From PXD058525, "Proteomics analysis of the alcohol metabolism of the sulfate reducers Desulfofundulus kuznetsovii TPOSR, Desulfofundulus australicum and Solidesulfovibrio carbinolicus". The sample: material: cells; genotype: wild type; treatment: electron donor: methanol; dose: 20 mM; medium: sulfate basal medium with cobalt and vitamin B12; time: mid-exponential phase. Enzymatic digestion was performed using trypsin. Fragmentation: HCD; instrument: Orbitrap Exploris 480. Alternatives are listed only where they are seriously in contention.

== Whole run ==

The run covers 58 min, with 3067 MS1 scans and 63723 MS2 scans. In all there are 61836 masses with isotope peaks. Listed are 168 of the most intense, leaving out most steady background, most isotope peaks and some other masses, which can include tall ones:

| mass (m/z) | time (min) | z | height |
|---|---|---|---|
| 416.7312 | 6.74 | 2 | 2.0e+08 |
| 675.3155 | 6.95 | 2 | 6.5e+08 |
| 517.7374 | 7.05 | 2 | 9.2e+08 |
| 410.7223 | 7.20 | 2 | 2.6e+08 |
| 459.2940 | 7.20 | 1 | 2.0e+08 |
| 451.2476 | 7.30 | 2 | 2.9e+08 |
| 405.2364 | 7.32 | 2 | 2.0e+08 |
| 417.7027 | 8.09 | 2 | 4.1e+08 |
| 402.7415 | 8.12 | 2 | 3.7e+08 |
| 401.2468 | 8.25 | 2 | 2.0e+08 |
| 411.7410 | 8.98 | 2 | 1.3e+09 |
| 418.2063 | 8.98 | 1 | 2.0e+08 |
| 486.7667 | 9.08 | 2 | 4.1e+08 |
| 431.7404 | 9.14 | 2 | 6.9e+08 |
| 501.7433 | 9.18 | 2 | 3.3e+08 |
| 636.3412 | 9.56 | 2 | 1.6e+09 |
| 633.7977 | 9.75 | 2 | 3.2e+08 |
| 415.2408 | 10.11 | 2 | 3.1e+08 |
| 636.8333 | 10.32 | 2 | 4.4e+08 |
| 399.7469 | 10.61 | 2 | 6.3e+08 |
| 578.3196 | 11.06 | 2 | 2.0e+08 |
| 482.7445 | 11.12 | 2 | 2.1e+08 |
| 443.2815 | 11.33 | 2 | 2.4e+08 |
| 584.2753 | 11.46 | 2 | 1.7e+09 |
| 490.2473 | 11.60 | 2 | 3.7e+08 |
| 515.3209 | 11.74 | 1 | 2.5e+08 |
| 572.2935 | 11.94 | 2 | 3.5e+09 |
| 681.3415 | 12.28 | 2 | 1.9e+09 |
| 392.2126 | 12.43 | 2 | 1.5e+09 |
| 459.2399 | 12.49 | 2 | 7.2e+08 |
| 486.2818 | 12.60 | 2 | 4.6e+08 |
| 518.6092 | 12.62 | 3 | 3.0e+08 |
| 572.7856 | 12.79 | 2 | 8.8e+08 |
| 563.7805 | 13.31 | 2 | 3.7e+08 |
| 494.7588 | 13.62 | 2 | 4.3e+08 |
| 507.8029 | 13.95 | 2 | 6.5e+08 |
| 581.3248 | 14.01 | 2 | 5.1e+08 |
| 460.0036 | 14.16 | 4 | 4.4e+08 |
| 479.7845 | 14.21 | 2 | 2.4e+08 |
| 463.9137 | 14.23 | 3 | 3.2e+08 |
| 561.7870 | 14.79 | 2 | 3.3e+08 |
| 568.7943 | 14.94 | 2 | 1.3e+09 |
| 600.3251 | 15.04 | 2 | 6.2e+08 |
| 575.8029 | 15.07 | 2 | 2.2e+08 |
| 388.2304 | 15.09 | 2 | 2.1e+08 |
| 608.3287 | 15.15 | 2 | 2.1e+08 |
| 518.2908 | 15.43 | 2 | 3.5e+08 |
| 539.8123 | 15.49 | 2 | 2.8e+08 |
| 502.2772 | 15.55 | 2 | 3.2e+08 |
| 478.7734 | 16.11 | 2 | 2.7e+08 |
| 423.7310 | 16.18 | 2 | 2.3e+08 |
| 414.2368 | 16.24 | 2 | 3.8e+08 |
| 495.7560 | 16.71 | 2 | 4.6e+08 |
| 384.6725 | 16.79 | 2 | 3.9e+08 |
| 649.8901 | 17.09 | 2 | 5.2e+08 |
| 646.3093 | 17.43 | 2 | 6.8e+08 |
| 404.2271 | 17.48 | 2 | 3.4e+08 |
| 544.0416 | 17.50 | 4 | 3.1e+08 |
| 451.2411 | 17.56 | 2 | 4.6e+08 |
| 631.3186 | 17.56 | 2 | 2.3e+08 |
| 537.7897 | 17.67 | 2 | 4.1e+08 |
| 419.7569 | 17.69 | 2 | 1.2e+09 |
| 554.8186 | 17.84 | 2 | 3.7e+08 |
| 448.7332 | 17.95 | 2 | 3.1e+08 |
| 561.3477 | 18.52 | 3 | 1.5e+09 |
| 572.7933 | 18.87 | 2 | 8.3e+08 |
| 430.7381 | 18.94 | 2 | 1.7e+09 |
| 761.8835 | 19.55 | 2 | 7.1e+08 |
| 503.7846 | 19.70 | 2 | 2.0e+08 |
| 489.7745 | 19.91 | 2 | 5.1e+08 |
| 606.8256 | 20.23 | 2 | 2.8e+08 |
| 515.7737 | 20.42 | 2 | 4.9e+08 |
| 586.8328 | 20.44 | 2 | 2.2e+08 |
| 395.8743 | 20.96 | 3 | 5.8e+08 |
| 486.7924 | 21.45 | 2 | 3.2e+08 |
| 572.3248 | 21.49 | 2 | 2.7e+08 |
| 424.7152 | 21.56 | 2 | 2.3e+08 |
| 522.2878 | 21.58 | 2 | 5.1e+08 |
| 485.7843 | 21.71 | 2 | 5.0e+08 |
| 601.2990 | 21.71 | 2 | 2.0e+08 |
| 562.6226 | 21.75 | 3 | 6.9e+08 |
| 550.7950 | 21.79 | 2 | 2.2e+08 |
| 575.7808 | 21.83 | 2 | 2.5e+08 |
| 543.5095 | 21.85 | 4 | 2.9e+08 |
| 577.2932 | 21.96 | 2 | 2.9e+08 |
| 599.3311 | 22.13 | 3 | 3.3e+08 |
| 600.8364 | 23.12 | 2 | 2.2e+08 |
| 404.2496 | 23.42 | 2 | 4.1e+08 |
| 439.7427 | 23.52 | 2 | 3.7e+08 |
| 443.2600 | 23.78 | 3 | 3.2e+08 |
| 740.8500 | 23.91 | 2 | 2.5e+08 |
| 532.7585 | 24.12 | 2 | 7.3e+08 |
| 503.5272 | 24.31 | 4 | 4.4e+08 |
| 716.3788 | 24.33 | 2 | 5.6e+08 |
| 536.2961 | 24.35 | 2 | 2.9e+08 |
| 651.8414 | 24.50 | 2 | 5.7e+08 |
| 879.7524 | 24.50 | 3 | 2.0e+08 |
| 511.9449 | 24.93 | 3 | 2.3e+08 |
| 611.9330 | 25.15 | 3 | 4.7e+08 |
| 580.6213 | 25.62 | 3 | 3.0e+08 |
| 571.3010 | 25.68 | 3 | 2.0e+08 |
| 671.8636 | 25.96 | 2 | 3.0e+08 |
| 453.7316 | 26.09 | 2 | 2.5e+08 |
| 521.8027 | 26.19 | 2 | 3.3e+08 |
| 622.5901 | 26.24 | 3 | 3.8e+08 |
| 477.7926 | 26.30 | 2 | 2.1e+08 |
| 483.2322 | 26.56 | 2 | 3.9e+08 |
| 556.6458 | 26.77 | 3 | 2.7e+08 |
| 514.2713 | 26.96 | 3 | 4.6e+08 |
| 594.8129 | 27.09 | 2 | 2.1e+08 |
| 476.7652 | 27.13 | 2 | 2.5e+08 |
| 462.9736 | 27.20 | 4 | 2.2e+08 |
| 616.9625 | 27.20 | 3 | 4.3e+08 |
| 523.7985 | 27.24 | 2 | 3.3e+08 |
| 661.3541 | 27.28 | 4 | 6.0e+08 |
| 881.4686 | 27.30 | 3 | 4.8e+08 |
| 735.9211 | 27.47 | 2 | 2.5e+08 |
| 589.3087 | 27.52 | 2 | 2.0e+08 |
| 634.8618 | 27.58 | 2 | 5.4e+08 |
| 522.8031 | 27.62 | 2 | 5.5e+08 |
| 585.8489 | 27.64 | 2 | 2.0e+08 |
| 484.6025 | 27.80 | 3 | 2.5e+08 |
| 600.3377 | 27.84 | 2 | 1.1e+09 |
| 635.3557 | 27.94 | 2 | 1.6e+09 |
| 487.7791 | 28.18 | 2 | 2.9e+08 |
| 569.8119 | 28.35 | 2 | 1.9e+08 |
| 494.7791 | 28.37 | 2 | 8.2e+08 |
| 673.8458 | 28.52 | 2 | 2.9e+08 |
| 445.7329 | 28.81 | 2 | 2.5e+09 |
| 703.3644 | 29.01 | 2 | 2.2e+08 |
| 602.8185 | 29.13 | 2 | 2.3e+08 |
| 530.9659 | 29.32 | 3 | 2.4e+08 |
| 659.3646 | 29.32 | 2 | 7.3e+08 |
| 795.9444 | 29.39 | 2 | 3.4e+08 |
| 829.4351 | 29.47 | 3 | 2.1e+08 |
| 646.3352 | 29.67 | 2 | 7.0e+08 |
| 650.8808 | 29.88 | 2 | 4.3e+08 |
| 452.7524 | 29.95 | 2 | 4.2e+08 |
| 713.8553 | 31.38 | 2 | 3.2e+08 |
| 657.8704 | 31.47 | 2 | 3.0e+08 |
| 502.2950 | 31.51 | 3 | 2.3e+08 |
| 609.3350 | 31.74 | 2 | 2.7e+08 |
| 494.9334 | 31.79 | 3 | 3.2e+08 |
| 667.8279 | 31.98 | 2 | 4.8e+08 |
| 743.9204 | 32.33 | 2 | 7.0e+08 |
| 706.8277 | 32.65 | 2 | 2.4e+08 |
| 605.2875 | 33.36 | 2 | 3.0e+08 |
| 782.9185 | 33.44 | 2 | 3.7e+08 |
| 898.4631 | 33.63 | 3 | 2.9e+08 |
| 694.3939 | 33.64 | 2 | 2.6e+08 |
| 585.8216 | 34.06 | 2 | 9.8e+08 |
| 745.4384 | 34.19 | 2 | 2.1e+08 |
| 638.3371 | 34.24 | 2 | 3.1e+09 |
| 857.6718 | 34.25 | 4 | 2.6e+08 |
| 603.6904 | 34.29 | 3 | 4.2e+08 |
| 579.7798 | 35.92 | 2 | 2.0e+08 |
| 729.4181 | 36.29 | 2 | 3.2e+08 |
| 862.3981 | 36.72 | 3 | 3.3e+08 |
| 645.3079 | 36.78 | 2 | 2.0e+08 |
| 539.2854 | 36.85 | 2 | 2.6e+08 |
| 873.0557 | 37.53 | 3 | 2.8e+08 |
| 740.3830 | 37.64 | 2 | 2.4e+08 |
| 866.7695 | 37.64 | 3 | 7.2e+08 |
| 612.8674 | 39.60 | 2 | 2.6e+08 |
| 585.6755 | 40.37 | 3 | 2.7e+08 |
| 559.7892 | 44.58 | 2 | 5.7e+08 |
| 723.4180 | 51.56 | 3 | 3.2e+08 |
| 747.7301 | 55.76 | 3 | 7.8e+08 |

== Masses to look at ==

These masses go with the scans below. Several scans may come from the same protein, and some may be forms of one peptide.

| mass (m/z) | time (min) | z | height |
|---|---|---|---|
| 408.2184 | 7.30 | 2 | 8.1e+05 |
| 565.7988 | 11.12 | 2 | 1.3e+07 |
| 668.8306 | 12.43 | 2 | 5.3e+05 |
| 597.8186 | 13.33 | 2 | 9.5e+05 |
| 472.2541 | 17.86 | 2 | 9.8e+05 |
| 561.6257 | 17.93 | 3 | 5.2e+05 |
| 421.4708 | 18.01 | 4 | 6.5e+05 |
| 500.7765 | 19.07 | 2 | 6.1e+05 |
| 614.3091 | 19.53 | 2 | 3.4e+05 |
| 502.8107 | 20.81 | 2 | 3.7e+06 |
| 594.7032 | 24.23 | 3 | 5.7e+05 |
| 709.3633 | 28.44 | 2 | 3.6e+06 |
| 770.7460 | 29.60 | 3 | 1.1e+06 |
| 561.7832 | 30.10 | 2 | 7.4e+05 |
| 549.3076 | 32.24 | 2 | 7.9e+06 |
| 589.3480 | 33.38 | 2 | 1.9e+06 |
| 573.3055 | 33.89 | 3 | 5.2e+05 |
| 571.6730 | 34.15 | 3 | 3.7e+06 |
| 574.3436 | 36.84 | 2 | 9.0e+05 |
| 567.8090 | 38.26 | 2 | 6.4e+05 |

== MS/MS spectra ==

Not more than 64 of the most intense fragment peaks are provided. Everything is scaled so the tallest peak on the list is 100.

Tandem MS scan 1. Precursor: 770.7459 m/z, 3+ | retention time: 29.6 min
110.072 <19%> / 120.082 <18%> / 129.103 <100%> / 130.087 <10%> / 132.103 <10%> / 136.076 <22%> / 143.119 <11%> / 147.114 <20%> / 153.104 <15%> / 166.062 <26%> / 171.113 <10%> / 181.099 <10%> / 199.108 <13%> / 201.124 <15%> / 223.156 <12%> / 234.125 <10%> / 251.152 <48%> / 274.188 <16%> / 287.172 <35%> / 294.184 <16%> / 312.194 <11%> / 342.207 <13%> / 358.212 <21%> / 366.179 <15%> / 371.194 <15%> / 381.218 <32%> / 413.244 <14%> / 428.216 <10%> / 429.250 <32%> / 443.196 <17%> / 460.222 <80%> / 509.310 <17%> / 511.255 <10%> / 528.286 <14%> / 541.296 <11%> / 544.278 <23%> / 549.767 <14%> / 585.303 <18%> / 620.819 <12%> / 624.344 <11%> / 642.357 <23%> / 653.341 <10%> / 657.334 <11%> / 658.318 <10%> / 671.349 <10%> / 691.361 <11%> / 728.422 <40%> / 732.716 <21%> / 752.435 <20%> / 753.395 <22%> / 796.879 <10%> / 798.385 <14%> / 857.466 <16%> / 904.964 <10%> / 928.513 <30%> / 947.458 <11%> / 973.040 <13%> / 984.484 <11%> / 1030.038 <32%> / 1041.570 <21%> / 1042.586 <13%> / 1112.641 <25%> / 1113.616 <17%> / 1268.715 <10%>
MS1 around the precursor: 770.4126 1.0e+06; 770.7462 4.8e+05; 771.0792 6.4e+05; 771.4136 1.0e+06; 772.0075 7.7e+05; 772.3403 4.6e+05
Explained peaks: -
Match: no confident match

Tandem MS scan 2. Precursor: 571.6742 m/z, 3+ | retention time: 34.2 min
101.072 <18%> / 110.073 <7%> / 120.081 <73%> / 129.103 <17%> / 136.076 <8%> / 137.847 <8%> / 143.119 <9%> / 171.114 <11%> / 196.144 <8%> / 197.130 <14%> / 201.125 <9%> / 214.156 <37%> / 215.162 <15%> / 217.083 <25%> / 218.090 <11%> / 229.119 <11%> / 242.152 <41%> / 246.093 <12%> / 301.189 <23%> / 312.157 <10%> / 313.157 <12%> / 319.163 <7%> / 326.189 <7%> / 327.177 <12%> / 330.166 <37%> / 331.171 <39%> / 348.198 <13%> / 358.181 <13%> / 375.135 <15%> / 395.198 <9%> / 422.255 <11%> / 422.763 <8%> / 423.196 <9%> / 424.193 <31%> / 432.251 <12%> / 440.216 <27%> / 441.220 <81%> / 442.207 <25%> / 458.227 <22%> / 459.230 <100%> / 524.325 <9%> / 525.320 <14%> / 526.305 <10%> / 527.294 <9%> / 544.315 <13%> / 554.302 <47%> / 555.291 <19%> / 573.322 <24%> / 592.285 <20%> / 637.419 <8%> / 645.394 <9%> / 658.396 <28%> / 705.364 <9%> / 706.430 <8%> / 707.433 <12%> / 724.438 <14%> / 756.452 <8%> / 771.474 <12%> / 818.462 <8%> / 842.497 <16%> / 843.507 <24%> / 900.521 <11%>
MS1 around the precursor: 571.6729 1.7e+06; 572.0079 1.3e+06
Explained peaks: 120.081 = immonium F | 129.103 = y1-H2O+ | 319.163 = y3+ | 432.251 = y4+ | 524.325 = b5+ | 526.305 = b10-H2O++ | 637.419 = b6+ | 706.430 = b7-H2O+ | 724.438 = b7+ | 842.497 = y8+
Match: KLNPALSFPTIVIGDK - 90%
Protein: Glutaredoxin family protein (C3Y92_02785, A0A4P6HGF8, Solidesulfovibrio carbinolicus)

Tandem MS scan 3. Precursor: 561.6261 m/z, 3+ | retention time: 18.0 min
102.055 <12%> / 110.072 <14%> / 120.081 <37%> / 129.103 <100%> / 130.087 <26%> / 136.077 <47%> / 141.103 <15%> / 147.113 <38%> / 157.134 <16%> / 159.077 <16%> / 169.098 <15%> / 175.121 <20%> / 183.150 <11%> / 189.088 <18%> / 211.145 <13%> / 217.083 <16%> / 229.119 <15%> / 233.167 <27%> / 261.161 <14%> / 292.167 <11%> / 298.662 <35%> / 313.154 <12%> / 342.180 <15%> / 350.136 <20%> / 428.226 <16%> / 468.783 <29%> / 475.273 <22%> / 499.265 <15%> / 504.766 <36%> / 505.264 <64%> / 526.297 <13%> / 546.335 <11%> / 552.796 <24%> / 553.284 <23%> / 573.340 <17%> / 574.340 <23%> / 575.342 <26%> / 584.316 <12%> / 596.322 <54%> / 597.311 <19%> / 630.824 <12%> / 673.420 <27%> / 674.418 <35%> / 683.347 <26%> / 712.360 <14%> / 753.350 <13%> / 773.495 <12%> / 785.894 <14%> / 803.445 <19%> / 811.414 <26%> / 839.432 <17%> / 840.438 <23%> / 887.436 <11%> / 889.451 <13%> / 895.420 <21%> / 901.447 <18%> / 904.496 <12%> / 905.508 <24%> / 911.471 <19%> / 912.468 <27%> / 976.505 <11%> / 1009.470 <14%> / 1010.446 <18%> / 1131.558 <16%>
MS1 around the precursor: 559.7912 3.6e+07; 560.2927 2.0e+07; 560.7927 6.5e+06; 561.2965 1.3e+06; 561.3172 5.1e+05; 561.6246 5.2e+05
Explained peaks: 102.055 = immonium E | 110.072 = immonium H | 120.081 = immonium F | 129.103 = y1-H2O+ | 130.087 = y1-NH3+ | 136.077 = immonium Y | 147.113 = y1+ | 233.167 = a2+ | 261.161 = b2+ | 298.662 = y6++ | 313.154 = internal SPAG | 342.180 = y7++ | 350.136 = internal YEG | 428.226 = y4+ | 499.265 = y5+ | 596.322 = y6+ | 683.347 = y7+ | 839.432 = y9+ | 901.447 = b7+ | 1131.558 = y11+
Match: IFYKYEGVSPAGSHK - 99%
Protein: Tryptophan synthase beta chain (trpB, A0A1M6HEH4, Desulfofundulus thermosubterraneus)

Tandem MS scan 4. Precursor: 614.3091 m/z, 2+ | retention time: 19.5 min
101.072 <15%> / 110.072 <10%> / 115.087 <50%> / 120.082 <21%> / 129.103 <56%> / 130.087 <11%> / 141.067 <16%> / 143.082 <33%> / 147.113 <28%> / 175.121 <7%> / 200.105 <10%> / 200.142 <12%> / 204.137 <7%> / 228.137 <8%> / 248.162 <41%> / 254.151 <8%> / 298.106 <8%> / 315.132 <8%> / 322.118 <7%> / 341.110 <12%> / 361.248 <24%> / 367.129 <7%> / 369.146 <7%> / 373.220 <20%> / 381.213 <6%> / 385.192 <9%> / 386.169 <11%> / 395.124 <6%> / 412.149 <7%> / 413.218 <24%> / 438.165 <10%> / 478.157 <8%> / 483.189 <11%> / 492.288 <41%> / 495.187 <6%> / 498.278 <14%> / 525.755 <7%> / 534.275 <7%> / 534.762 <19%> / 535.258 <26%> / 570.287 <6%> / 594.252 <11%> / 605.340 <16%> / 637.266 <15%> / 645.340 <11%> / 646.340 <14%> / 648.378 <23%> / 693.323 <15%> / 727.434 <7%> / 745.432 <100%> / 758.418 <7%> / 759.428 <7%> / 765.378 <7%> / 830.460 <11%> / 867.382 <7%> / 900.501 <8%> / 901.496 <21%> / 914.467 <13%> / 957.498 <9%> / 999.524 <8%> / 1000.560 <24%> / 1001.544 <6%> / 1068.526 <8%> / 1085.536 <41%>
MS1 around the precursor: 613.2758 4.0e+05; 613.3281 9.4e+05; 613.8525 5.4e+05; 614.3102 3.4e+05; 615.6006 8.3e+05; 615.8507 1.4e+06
Explained peaks: -
Match: none found

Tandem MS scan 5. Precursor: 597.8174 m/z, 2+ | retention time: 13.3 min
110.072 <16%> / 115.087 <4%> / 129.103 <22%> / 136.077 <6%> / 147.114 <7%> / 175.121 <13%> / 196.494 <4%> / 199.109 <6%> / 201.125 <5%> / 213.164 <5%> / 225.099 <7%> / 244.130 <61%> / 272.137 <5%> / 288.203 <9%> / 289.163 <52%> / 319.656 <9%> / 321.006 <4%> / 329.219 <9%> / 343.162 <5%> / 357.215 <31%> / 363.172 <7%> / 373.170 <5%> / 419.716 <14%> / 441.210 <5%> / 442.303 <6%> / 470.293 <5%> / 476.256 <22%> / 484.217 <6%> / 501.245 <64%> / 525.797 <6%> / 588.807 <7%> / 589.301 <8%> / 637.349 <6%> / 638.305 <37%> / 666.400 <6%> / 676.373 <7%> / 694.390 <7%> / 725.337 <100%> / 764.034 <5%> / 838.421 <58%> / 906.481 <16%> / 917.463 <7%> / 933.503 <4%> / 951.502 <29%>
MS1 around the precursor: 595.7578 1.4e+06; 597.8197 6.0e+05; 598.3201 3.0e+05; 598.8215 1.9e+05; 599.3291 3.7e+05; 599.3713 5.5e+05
Explained peaks: 110.072 = immonium H | 175.121 = y1+ | 201.125 = internal LS | 225.099 = internal SH | 244.130 = b3+ | 272.137 = y2-NH3+ | 289.163 = y2+ | 319.656 = y5++ | 329.219 = a4+ | 357.215 = b4+ | 363.172 = y6++ | 419.716 = y7++ | 442.303 = a5+ | 470.293 = b5+ | 476.256 = y8++ | 484.217 = y4-NH3+ | 501.245 = y4+ | 525.797 = y9++ | 588.807 = parent-H2O++ | 589.301 = parent-NH3++ | 638.305 = y5+ | 666.400 = a7+ | 676.373 = b7-H2O+ | 694.390 = b7+ | 725.337 = y6+ | 838.421 = y7+ | 906.481 = b9+ | 933.503 = y8-H2O+ | 951.502 = y8+
Match: SGVLLSHPDNR - 99%
Protein: Phosphatase (C3Y92_16140, A0A4P6HPI8, Solidesulfovibrio carbinolicus)

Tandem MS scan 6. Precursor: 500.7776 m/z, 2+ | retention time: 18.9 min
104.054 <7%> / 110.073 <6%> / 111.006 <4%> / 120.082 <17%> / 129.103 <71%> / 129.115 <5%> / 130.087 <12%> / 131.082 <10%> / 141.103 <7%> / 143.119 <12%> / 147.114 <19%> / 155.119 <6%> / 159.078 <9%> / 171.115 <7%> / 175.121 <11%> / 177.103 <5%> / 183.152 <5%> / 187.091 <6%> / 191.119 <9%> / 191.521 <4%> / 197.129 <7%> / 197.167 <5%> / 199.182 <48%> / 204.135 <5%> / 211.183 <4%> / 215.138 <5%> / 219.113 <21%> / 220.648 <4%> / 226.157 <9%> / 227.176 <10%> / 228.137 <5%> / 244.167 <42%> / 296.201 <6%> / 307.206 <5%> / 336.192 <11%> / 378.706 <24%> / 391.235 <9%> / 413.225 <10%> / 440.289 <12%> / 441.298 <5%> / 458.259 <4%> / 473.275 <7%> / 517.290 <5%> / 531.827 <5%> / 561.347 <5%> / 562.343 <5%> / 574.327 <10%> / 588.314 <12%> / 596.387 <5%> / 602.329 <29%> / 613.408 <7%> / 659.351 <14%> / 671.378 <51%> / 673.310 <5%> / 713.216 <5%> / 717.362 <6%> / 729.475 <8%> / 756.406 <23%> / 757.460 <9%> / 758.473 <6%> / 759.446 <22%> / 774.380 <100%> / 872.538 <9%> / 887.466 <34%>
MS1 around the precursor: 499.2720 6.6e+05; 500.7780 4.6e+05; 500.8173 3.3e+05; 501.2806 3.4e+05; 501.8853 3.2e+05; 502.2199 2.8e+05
Explained peaks: 129.115 = immonium R | 175.121 = y1+ | 199.182 = a2+ | 227.176 = b2+ | 602.329 = y5+ | 717.362 = y6+ | 774.380 = y7+ | 887.466 = y8+
Match: ILGDGQLER - 85%
Protein: Large ribosomal subunit protein uL15 (rplO, A0A6N7IMQ2, Desulfofundulus thermobenzoicus)

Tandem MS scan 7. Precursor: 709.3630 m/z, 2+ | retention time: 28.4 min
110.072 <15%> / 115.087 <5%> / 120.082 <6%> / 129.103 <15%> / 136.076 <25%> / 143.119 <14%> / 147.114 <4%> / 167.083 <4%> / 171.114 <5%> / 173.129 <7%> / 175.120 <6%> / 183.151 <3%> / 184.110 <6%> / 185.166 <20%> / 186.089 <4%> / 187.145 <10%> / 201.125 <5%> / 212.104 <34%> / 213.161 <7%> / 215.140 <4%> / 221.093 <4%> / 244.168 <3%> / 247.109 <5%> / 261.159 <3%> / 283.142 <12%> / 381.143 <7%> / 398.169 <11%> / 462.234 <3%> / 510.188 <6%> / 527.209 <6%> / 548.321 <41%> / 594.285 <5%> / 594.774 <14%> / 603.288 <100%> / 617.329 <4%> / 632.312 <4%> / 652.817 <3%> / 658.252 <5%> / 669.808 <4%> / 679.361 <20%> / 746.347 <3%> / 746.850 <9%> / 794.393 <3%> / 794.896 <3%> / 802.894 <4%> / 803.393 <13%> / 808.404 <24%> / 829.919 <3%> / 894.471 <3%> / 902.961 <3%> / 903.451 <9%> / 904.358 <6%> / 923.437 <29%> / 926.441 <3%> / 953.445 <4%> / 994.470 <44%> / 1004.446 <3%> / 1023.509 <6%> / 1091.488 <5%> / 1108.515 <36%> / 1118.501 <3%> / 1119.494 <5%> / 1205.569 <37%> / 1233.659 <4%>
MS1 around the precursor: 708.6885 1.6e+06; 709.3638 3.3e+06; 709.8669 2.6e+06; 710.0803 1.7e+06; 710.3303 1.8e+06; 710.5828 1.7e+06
Explained peaks: 136.076 = immonium Y | 175.120 = y1+ | 184.110 = internal PN-CO | 185.166 = a2+ | 212.104 = internal PN | 213.161 = b2+ | 398.169 = internal PNAD | 527.209 = internal PNADE | 548.321 = y4+ | 594.285 = y10-H2O++ | 594.774 = y10-NH3++ | 603.288 = y10++ | 652.817 = y11++ | 658.252 = internal PNADEM | 679.361 = y5+ | 808.404 = y6+ | 923.437 = y7+ | 994.470 = y8+ | 1091.488 = y9-NH3+ | 1108.515 = y9+ | 1205.569 = y10+
Match: LVPNADEMPLYR - 99%
Protein: Pilus assembly protein PilZ (C3Y92_10685, A0A4P6HQS2, Solidesulfovibrio carbinolicus)
Probable co-eluting peptide: GQPIESVDFAVTR, 2+, precursor 709.87. Ions: 186.089 = b2+ | 283.142 = b3+ | 894.471 = y8+ | 1023.509 = y9+ | 1233.659 = y11+

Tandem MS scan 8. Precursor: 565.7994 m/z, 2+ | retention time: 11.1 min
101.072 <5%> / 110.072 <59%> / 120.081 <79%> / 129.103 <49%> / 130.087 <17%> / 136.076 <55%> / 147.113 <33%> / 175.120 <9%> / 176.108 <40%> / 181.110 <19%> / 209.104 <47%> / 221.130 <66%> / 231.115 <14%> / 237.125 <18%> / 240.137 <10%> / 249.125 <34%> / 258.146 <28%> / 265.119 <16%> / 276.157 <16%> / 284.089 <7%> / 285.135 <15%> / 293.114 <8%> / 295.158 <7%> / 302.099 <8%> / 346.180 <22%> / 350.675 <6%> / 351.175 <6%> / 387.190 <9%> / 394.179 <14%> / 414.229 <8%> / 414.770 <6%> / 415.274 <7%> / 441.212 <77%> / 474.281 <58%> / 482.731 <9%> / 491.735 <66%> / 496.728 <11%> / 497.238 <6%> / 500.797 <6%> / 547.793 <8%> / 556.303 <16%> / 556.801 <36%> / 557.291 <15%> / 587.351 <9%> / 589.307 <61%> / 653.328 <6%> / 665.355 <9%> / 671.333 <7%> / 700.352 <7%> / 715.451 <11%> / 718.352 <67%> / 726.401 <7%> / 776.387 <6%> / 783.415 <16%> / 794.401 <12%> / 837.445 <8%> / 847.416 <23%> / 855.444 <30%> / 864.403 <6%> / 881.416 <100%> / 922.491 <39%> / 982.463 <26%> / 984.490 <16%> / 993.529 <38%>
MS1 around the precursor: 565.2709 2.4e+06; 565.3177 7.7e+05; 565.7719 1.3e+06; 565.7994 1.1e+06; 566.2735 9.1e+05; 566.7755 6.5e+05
Explained peaks: 110.072 = immonium H | 120.081 = immonium F | 129.103 = y1-H2O+ | 130.087 = y1-NH3+ | 147.113 = y1+ | 181.110 = a2+ | 209.104 = b2+ | 258.146 = y2-H2O+ | 276.157 = y2+ | 387.190 = y3-H2O+ | 556.801 = parent-H2O++ | 557.291 = parent-NH3++ | 665.355 = y5+ | 726.401 = b6+ | 776.387 = y6-H2O+ | 794.401 = y6+ | 855.444 = b7+ | 922.491 = y7+ | 984.490 = b8+ | 993.529 = y8+
Match: HAKEFLEEK - 99%
Protein: Glutaredoxin family protein (C3Y92_02785, A0A4P6HGF8, Solidesulfovibrio carbinolicus)

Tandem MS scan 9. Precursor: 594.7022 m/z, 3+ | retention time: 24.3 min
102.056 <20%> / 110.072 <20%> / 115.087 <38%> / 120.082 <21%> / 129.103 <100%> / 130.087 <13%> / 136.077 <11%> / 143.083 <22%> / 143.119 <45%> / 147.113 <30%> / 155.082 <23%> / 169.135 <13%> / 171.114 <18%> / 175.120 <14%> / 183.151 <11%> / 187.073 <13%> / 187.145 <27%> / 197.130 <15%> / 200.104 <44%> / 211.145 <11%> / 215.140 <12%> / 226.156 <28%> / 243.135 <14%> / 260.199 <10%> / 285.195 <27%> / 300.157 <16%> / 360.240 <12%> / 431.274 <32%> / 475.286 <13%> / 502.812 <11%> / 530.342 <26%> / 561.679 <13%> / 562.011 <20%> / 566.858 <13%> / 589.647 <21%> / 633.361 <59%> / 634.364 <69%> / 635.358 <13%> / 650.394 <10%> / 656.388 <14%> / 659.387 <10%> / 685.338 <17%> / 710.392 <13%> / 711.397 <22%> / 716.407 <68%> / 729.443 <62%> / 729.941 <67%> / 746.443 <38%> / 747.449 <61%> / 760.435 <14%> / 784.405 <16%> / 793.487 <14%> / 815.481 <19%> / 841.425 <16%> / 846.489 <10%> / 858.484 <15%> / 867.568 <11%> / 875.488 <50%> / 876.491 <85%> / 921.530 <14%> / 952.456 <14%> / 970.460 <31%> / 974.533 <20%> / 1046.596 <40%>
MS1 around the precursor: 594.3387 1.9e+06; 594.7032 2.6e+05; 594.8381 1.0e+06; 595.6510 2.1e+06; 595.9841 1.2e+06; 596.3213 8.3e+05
Explained peaks: 110.072 = immonium H | 129.103 = y1-H2O+ | 130.087 = y1-NH3+ | 147.113 = y1+ | 169.135 = a2+ | 187.145 = y3++ | 197.130 = b2+ | 260.199 = y2+ | 502.812 = y8++ | 561.679 = y14+++ | 562.011 = y14+++ isotope | 566.858 = y9++ | 633.361 = b6-NH3+ | 650.394 = b6+ | 729.443 = y12++ | 729.941 = y12++ isotope | 793.487 = y13++ | 1046.596 = b9+
Match: VPKPIDKHMLLHLIK - 99%
Protein: Response regulator (C3Y92_13515, A0A4P6HTJ7, Solidesulfovibrio carbinolicus)

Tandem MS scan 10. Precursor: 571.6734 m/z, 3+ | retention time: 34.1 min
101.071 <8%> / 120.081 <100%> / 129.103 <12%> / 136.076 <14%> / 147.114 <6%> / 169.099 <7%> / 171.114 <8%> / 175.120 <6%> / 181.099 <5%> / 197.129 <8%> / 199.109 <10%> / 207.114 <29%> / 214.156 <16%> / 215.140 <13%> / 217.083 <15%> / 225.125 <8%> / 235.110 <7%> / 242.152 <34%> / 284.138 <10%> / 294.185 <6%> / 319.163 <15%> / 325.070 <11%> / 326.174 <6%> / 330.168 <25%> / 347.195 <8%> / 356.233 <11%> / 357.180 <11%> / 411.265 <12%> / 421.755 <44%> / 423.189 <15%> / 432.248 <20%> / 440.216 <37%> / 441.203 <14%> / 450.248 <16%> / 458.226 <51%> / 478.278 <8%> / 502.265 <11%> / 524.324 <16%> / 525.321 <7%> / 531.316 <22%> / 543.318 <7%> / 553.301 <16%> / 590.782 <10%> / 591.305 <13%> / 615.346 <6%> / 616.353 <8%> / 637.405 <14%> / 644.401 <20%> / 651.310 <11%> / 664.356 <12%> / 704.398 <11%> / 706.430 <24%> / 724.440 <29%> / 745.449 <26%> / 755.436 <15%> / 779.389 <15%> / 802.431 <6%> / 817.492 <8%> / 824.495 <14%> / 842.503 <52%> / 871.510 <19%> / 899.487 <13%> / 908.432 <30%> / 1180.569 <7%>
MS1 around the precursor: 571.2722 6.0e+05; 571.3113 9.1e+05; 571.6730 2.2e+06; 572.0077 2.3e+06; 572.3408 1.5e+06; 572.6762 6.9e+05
Same precursor as scan 2 and at about the same time. Recurring here: that scan's b5+, b6+, b7+, y3+, y4+ and y8+.
Explained peaks: 120.081 = immonium F | 129.103 = y1-H2O+ | 147.114 = y1+ | 169.099 = internal PA | 171.114 = internal IG | 181.099 = internal PT-H2O | 197.129 = internal TI-H2O | 199.109 = internal PT | 207.114 = internal SF-CO | 215.140 = internal TI | 235.110 = internal SF | 319.163 = y3+ | 356.233 = b3+ | 411.265 = internal PTIV | 421.755 = y8++ | 432.248 = y4+ | 524.324 = b5+ | 531.316 = y5+ | 637.405 = b6+ | 644.401 = y6+ | 706.430 = b7-H2O+ | 724.440 = b7+ | 745.449 = y7+ | 824.495 = y8-H2O+ | 842.503 = y8+ | 871.510 = b8+
Match: KLNPALSFPTIVIGDK - 99%
Protein: Glutaredoxin family protein (C3Y92_02785, A0A4P6HGF8, Solidesulfovibrio carbinolicus)

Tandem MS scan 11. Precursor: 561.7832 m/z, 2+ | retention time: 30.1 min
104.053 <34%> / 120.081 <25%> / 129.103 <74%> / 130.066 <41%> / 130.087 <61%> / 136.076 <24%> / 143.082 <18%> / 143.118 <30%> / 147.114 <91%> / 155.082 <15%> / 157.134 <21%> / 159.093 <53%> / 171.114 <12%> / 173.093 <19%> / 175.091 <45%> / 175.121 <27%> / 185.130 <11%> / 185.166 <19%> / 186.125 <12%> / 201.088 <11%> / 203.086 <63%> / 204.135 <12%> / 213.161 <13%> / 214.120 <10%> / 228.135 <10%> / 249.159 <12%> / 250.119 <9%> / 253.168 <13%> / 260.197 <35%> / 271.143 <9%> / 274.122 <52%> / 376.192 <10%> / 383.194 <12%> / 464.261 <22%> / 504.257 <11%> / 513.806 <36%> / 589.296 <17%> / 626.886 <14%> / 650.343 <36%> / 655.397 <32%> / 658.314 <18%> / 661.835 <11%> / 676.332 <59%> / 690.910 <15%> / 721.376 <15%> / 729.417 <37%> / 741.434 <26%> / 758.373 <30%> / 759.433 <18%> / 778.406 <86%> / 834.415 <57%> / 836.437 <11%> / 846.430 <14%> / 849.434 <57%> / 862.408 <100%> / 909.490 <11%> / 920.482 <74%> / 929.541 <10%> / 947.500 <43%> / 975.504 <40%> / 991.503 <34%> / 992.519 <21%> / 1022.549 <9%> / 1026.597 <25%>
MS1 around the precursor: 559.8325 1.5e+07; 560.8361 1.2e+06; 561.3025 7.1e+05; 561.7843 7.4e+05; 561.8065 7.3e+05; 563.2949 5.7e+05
Explained peaks: 104.053 = immonium M | 120.081 = immonium F | 159.093 = immonium W | 175.091 = a2+ | 175.121 = y1+ | 203.086 = b2+ | 214.120 = internal AAA | 271.143 = internal AAAG | 274.122 = b3+ | 376.192 = y3-NH3+ | 464.261 = y4+ | 650.343 = y5+ | 721.376 = y6+ | 778.406 = y7+ | 849.434 = y8+ | 920.482 = y9+ | 991.503 = y10+
Match: MAAAGAWAFAR - 99%
Protein: Phosphonate ABC transporter substrate-binding protein (C3Y92_03305, A0A4P6HGQ3, Solidesulfovibrio carbinolicus)

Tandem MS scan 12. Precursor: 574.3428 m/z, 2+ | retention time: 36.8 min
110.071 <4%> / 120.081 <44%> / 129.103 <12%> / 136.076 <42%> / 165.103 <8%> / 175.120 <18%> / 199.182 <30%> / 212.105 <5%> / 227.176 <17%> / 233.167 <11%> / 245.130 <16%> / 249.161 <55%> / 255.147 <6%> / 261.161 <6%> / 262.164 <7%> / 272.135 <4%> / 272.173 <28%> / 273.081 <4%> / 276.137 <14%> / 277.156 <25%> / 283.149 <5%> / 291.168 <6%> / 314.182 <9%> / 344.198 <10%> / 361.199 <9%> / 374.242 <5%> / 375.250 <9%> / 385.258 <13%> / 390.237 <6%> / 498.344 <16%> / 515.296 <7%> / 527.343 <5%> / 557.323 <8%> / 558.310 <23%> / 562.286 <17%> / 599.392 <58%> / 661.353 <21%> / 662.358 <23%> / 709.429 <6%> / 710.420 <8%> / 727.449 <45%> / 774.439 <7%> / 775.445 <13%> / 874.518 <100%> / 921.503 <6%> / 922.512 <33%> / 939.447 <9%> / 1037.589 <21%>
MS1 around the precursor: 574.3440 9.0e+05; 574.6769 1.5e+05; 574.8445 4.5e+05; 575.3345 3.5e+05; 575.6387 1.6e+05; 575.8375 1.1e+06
Explained peaks: 120.081 = immonium F | 129.103 = y1-H2O+ | 199.182 = a2+ | 227.176 = b2+ | 291.168 = y3+ | 374.242 = b3+ | 390.237 = y4+ | 562.286 = y6+ | 661.353 = y7+ | 774.439 = y8+ | 921.503 = y9+
Match: LLFLVGDVSGK - 99%
Protein: Phosphatase (C3Y92_16140, A0A4P6HPI8, Solidesulfovibrio carbinolicus)

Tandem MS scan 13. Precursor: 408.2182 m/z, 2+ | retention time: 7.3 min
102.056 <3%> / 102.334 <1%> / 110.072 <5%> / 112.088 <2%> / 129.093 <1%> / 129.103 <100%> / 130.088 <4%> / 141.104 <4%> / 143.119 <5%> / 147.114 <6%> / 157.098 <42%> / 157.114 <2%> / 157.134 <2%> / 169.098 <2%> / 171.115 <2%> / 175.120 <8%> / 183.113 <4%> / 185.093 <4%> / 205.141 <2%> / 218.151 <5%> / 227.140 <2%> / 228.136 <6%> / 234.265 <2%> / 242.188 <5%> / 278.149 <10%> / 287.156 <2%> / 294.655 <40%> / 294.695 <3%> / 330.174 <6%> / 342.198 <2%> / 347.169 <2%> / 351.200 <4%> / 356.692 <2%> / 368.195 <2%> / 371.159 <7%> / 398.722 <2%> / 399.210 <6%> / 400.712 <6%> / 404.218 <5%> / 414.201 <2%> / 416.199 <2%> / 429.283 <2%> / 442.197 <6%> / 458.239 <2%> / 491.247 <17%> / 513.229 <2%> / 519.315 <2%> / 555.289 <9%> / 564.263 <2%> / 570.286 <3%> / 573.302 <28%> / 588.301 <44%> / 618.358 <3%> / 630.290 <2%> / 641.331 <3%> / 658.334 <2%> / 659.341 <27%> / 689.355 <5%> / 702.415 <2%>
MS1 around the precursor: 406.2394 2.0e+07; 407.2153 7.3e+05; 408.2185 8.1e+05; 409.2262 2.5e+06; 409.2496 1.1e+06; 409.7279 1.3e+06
Explained peaks: 102.056 = immonium E | 129.103 = a2+ | 130.088 = y1-NH3+ | 141.104 = internal AP-CO | 143.119 = internal VA-CO | 147.114 = y1+ | 157.098 = b2+ | 169.098 = internal AP | 171.115 = internal VA | 185.093 = internal PS | 218.151 = y2+ | 228.136 = b3+ | 294.655 = y6++ | 330.174 = y7++ | 371.159 = internal PSGE | 399.210 = parent-H2O++ | 404.218 = y4+ | 442.197 = internal PSGEA | 491.247 = y5+ | 570.286 = y6-H2O+ | 588.301 = y6+ | 641.331 = y7-H2O+ | 659.341 = y7+
Match: GVAPSGEAK - 99%
Protein: Response regulator (C3Y92_13515, A0A4P6HTJ7, Solidesulfovibrio carbinolicus)

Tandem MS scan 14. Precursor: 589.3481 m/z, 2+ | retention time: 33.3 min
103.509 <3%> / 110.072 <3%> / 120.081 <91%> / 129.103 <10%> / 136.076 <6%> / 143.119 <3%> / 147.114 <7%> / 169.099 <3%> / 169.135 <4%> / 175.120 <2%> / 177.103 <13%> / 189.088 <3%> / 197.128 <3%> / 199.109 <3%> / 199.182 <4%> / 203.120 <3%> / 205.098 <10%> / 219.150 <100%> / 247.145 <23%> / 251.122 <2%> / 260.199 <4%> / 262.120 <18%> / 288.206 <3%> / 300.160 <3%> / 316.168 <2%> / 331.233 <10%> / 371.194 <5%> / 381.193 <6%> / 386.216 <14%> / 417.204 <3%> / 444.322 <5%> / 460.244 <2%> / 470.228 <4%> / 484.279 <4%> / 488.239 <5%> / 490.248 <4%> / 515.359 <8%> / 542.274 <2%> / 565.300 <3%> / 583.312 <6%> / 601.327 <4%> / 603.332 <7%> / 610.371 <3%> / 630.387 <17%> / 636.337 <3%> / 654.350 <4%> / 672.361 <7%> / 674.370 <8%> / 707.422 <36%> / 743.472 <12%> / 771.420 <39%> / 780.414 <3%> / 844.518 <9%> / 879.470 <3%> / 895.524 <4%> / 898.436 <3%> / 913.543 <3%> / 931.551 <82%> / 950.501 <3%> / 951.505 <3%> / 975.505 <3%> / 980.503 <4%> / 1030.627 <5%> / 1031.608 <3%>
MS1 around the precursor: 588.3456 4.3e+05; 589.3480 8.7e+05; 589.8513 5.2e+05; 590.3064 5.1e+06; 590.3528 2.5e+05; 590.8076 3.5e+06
Explained peaks: 120.081 = immonium F | 129.103 = y1-H2O+ | 147.114 = y1+ | 189.088 = internal ST | 219.150 = a2+ | 247.145 = b2+ | 260.199 = y2+ | 300.160 = internal LDA | 316.168 = b3-H2O+ | 331.233 = y3+ | 371.194 = internal DALA | 417.204 = internal STLD | 444.322 = y4+ | 515.359 = y5+ | 630.387 = y6+ | 743.472 = y7+ | 844.518 = y8+ | 913.543 = y9-H2O+ | 931.551 = y9+ | 1030.627 = y10+
Match: FVSTLDALALK - 99%
Protein: Hemerythrin family protein (C3Y92_03405, A0A4P6HYD5, Solidesulfovibrio carbinolicus)
Probable co-eluting peptide: GFGFPALAM[+15.9949]PR, 2+, precursor 590.31. Ions: 175.120 = y1+ | 205.098 = b2+ | 262.120 = b3+ | 490.248 = y4+ | 603.332 = y5+ | 674.370 = y6+ | 771.420 = y7+

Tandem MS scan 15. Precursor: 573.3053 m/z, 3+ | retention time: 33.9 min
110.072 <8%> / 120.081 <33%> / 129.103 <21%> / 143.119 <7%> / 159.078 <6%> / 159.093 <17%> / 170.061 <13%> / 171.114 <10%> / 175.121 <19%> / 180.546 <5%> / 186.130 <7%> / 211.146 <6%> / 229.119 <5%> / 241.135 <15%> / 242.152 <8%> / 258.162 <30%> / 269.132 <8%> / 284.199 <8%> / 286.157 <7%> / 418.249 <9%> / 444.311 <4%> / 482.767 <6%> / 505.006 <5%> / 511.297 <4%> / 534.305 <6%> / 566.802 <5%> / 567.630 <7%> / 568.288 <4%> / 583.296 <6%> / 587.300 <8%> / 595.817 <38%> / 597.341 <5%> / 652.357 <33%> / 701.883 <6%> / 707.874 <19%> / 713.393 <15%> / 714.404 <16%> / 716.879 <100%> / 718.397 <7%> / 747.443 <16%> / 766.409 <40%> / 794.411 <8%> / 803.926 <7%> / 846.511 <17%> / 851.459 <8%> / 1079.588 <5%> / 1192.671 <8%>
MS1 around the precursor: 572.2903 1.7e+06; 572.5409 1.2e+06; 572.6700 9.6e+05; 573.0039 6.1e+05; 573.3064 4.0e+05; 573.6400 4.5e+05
Explained peaks: 159.093 = immonium W | 175.121 = y1+ | 211.146 = internal IP | 229.119 = internal VE | 258.162 = a2+ | 286.157 = b2+ | 418.249 = y6++ | 482.767 = y7++ | 567.630 = parent-NH3+++ | 587.300 = y9-NH3++ | 595.817 = y9++ | 652.357 = y10++ | 707.874 = y11-H2O++ | 716.879 = y11++ | 718.397 = y5-H2O+ | 766.409 = y12++
Match: WVEIPEEVREIYR - 99%
Protein: Tryptophan synthase beta chain (trpB, A0A1M6HEH4, Desulfofundulus thermosubterraneus)

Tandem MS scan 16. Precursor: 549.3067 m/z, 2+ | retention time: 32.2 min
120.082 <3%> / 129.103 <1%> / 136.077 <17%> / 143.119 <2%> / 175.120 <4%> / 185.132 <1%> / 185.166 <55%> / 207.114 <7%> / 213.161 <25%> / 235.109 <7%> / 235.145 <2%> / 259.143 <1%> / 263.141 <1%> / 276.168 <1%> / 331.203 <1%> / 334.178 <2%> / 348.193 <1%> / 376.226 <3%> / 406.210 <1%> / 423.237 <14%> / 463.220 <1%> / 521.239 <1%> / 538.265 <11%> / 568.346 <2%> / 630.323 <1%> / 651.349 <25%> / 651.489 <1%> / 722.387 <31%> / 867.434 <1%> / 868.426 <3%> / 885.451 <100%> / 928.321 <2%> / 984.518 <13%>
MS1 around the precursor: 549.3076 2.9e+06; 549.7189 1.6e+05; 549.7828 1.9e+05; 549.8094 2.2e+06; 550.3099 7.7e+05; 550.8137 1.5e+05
Explained peaks: 120.082 = immonium F | 136.077 = immonium Y | 175.120 = y1+ | 185.166 = a2+ | 207.114 = internal YA-CO | 213.161 = b2+ | 235.109 = internal YA | 235.145 = internal VY-CO | 259.143 = y2-NH3+ | 263.141 = internal VY | 276.168 = y2+ | 334.178 = internal VYA | 348.193 = internal YAL | 376.226 = b3+ | 406.210 = y3-NH3+ | 423.237 = y3+ | 463.220 = internal YALD | 521.239 = y4-NH3+ | 538.265 = y4+ | 651.349 = y5+ | 722.387 = y6+ | 867.434 = y7-H2O+ | 868.426 = y7-NH3+ | 885.451 = y7+ | 984.518 = y8+
Match: IVYALDFTR - 99%
Protein: Pilus assembly protein PilZ (C3Y92_10685, A0A4P6HQS2, Solidesulfovibrio carbinolicus)

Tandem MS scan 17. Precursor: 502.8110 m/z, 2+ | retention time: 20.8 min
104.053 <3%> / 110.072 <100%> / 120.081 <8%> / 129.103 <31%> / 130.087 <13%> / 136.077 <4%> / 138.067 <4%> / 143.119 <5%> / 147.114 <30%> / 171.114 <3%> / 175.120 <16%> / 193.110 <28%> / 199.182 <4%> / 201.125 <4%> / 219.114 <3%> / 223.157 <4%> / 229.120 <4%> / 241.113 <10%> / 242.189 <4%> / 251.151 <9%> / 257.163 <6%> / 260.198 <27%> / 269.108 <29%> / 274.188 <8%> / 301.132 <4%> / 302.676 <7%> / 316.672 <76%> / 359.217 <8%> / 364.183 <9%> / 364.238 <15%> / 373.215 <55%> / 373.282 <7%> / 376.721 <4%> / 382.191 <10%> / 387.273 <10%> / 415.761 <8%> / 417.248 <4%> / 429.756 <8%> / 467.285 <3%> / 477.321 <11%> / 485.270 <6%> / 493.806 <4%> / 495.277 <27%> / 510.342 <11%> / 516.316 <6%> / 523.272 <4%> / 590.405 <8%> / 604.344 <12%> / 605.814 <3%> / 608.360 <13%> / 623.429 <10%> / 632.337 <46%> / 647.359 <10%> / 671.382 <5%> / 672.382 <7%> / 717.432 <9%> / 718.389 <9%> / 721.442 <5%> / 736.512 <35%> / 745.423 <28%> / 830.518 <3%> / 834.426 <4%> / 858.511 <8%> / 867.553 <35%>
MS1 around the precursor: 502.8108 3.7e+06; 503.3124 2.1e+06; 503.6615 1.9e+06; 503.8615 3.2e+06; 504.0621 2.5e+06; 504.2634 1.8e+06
Explained peaks: 104.053 = immonium M | 110.072 = immonium H | 129.103 = y1-H2O+ | 130.087 = y1-NH3+ | 147.114 = y1+ | 223.157 = internal LH-CO | 241.113 = a2+ | 242.189 = y2-H2O+ | 251.151 = internal LH | 260.198 = y2+ | 269.108 = b2+ | 316.672 = b5++ | 364.183 = b3-H2O+ | 364.238 = internal LLH | 373.215 = b6++ | 373.282 = y3+ | 382.191 = b3+ | 429.756 = b7++ | 467.285 = a4+ | 477.321 = internal LLHL | 493.806 = parent-H2O++ | 495.277 = b4+ | 510.342 = y4+ | 604.344 = a5+ | 623.429 = y5+ | 632.337 = b5+ | 736.512 = y6+ | 745.423 = b6+ | 858.511 = b7+ | 867.553 = y7+
Match: HMLLHLIK - 99%
Protein: Response regulator (C3Y92_13515, A0A4P6HTJ7, Solidesulfovibrio carbinolicus)

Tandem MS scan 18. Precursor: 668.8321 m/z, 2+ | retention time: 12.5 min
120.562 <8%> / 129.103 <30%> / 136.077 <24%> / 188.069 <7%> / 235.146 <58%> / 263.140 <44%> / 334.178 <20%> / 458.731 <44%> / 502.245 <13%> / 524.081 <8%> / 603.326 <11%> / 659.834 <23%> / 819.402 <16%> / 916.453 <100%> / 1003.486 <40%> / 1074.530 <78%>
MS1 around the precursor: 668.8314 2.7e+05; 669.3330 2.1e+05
Explained peaks: 136.077 = immonium Y | 235.146 = a2+ | 263.140 = b2+ | 334.178 = b3+ | 458.731 = y9++ | 502.245 = y10++ | 603.326 = y6+ | 659.834 = parent-H2O++ | 819.402 = y8+ | 916.453 = y9+ | 1003.486 = y10+ | 1074.530 = y11+
Match: VYASPSEQTAAGR - 90%
Protein: Tryptophan synthase beta chain (trpB, A0A1M6HEH4, Desulfofundulus thermosubterraneus)

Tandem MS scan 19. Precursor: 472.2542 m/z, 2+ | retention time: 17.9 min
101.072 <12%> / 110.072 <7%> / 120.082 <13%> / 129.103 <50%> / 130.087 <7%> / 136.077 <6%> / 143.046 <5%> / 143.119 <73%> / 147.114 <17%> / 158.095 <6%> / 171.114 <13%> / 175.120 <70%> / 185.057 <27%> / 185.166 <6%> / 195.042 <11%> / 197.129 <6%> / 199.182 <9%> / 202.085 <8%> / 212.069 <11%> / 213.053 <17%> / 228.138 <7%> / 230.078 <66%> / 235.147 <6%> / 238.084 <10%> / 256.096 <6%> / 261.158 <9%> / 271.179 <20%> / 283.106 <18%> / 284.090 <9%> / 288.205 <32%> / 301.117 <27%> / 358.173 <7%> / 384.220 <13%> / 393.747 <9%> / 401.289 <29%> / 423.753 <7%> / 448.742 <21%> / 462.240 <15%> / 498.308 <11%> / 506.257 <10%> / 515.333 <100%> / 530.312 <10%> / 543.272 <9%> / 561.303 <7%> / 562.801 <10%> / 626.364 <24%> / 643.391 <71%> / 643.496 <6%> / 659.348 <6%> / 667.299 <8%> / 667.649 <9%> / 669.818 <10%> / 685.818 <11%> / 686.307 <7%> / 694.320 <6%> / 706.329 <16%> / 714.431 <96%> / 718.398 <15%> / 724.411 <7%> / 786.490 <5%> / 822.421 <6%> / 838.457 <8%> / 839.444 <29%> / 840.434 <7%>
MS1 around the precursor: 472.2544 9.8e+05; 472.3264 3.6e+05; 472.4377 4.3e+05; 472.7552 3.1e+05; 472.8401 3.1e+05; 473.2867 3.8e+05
Explained peaks: 101.072 = immonium Q | 158.095 = y1-NH3+ | 175.120 = y1+ | 202.085 = a2+ | 212.069 = b2-H2O+ | 213.053 = b2-NH3+ | 228.138 = internal NL | 230.078 = b2+ | 271.179 = y2-NH3+ | 283.106 = b3-H2O+ | 284.090 = b3-NH3+ | 288.205 = y2+ | 301.117 = b3+ | 401.289 = y3+ | 498.308 = y4-NH3+ | 515.333 = y4+ | 626.364 = y5-NH3+ | 643.391 = y5+ | 714.431 = y6+
Match: DNAQNLLR - 99%
Protein: Phosphatase (C3Y92_16140, A0A4P6HPI8, Solidesulfovibrio carbinolicus)

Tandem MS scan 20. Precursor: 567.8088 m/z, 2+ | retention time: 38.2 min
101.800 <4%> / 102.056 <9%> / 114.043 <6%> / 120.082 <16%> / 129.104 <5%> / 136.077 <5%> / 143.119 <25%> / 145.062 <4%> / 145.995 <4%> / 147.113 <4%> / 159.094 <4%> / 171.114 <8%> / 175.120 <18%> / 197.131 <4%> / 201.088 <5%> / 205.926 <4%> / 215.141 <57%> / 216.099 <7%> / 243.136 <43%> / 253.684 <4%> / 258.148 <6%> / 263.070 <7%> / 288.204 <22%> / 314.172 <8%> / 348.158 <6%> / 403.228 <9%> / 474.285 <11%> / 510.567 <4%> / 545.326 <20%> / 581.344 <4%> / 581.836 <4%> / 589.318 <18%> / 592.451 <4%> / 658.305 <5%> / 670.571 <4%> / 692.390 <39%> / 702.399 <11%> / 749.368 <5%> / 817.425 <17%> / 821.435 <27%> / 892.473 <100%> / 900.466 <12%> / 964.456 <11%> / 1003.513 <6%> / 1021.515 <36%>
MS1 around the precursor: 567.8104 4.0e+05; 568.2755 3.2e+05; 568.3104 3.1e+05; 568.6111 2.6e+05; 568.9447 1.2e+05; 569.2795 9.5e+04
Explained peaks: 102.056 = immonium E | 120.082 = immonium F | 159.094 = immonium W | 175.120 = y1+ | 201.088 = internal EA | 215.141 = a2+ | 243.136 = b2+ | 288.204 = y2+ | 314.172 = b3+ | 348.158 = internal AEF | 474.285 = y3+ | 545.326 = y4+ | 692.390 = y5+ | 821.435 = y6+ | 892.473 = y7+ | 1003.513 = y8-H2O+ | 1021.515 = y8+
Match: LEAEFAWLR - 90%
Protein: Glycosyltransferase family 2 protein (C3Y92_11030, A0A4P6HLY8, Solidesulfovibrio carbinolicus)

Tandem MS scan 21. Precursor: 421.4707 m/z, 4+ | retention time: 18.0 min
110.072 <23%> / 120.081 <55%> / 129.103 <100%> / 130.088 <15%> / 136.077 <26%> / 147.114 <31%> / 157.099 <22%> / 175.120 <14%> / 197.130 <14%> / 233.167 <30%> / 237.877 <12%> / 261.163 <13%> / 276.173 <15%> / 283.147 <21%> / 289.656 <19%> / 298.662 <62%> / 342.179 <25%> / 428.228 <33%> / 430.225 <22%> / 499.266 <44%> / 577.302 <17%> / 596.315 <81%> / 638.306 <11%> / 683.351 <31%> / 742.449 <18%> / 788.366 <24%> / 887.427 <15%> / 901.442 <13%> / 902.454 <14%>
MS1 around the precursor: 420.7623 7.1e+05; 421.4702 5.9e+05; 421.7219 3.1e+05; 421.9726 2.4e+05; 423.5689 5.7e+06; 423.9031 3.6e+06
The same neutral mass as scan 3, in a different charge state and at about the same time. Shared peaks include that scan's b7+, y1+, y4+, y5+, y6+, y6++, y7+ and y7++.
Explained peaks: 110.072 = immonium H | 120.081 = immonium F | 129.103 = y1-H2O+ | 130.088 = y1-NH3+ | 136.077 = immonium Y | 147.114 = y1+ | 157.099 = internal GV | 233.167 = a2+ | 261.163 = b2+ | 289.656 = y6-H2O++ | 298.662 = y6++ | 342.179 = y7++ | 428.228 = y4+ | 499.266 = y5+ | 596.315 = y6+ | 683.351 = y7+ | 901.442 = b7+
Match: IFYKYEGVSPAGSHK - 99%
Protein: Tryptophan synthase beta chain (trpB, A0A1M6HEH4, Desulfofundulus thermosubterraneus)

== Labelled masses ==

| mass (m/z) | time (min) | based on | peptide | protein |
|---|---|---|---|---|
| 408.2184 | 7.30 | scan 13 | GVAPSGEAK | Response regulator (A0A4P6HTJ7) |
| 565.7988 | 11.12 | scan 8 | HAKEFLEEK | Glutaredoxin family protein (A0A4P6HGF8) |
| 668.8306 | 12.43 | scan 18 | VYASPSEQTAAGR | trpB |
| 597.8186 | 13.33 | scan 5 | SGVLLSHPDNR | Phosphatase (A0A4P6HPI8) |
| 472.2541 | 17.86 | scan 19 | DNAQNLLR | Phosphatase (A0A4P6HPI8) |
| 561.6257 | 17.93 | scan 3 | IFYKYEGVSPAGSHK | trpB |
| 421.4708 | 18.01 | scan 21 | IFYKYEGVSPAGSHK | trpB |
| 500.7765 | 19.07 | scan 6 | ILGDGQLER | rplO |
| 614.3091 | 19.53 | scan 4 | unlabelled | - |
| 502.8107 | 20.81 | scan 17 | HMLLHLIK | Response regulator (A0A4P6HTJ7) |
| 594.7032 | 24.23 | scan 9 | VPKPIDKHMLLHLIK | Response regulator (A0A4P6HTJ7) |
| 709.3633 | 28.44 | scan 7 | LVPNADEMPLYR | Pilus assembly protein PilZ (A0A4P6HQS2) |
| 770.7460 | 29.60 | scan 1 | unlabelled | - |
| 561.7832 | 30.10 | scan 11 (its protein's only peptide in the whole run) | MAAAGAWAFAR | Phosphonate ABC transporter substrate-binding protein (A0A4P6HGQ3) (rests on one peptide) |
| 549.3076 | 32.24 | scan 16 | IVYALDFTR | Pilus assembly protein PilZ (A0A4P6HQS2) |
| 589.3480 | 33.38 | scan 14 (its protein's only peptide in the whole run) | FVSTLDALALK | Hemerythrin family protein (A0A4P6HYD5) (rests on one peptide) |
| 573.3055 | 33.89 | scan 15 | WVEIPEEVREIYR | trpB |
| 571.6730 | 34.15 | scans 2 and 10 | KLNPALSFPTIVIGDK | Glutaredoxin family protein (A0A4P6HGF8) |
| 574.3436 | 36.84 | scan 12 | LLFLVGDVSGK | Phosphatase (A0A4P6HPI8) |
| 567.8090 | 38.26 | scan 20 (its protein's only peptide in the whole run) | LEAEFAWLR | Glycosyltransferase family 2 protein (A0A4P6HLY8) (rests on one peptide) |

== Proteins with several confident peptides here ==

- Scans 2, 8 and 10: 2 peptides of Glutaredoxin family protein (C3Y92_02785, A0A4P6HGF8, Solidesulfovibrio carbinolicus). These scans cover residues 18-26 and 52-67 of its 86 residues.
- Scans 3, 15, 18 and 21: 3 peptides of Tryptophan synthase beta chain (trpB, A0A1M6HEH4, Desulfofundulus thermosubterraneus). These scans cover residues 63-75, 98-112 and 181-193 of its 454 residues.
- Scans 5, 12 and 19: 3 peptides of Phosphatase (C3Y92_16140, A0A4P6HPI8, Solidesulfovibrio carbinolicus). These scans cover residues 50-57, 227-237 and 456-466 of its 649 residues.
- Scans 7 and 16: 2 peptides of Pilus assembly protein PilZ (C3Y92_10685, A0A4P6HQS2, Solidesulfovibrio carbinolicus). These scans cover residues 20-31 and 139-147 of its 174 residues.
- Scans 9, 13 and 17: 3 peptides of Response regulator (C3Y92_13515, A0A4P6HTJ7, Solidesulfovibrio carbinolicus). These scans cover residues 78-86 and 112-126 of its 132 residues.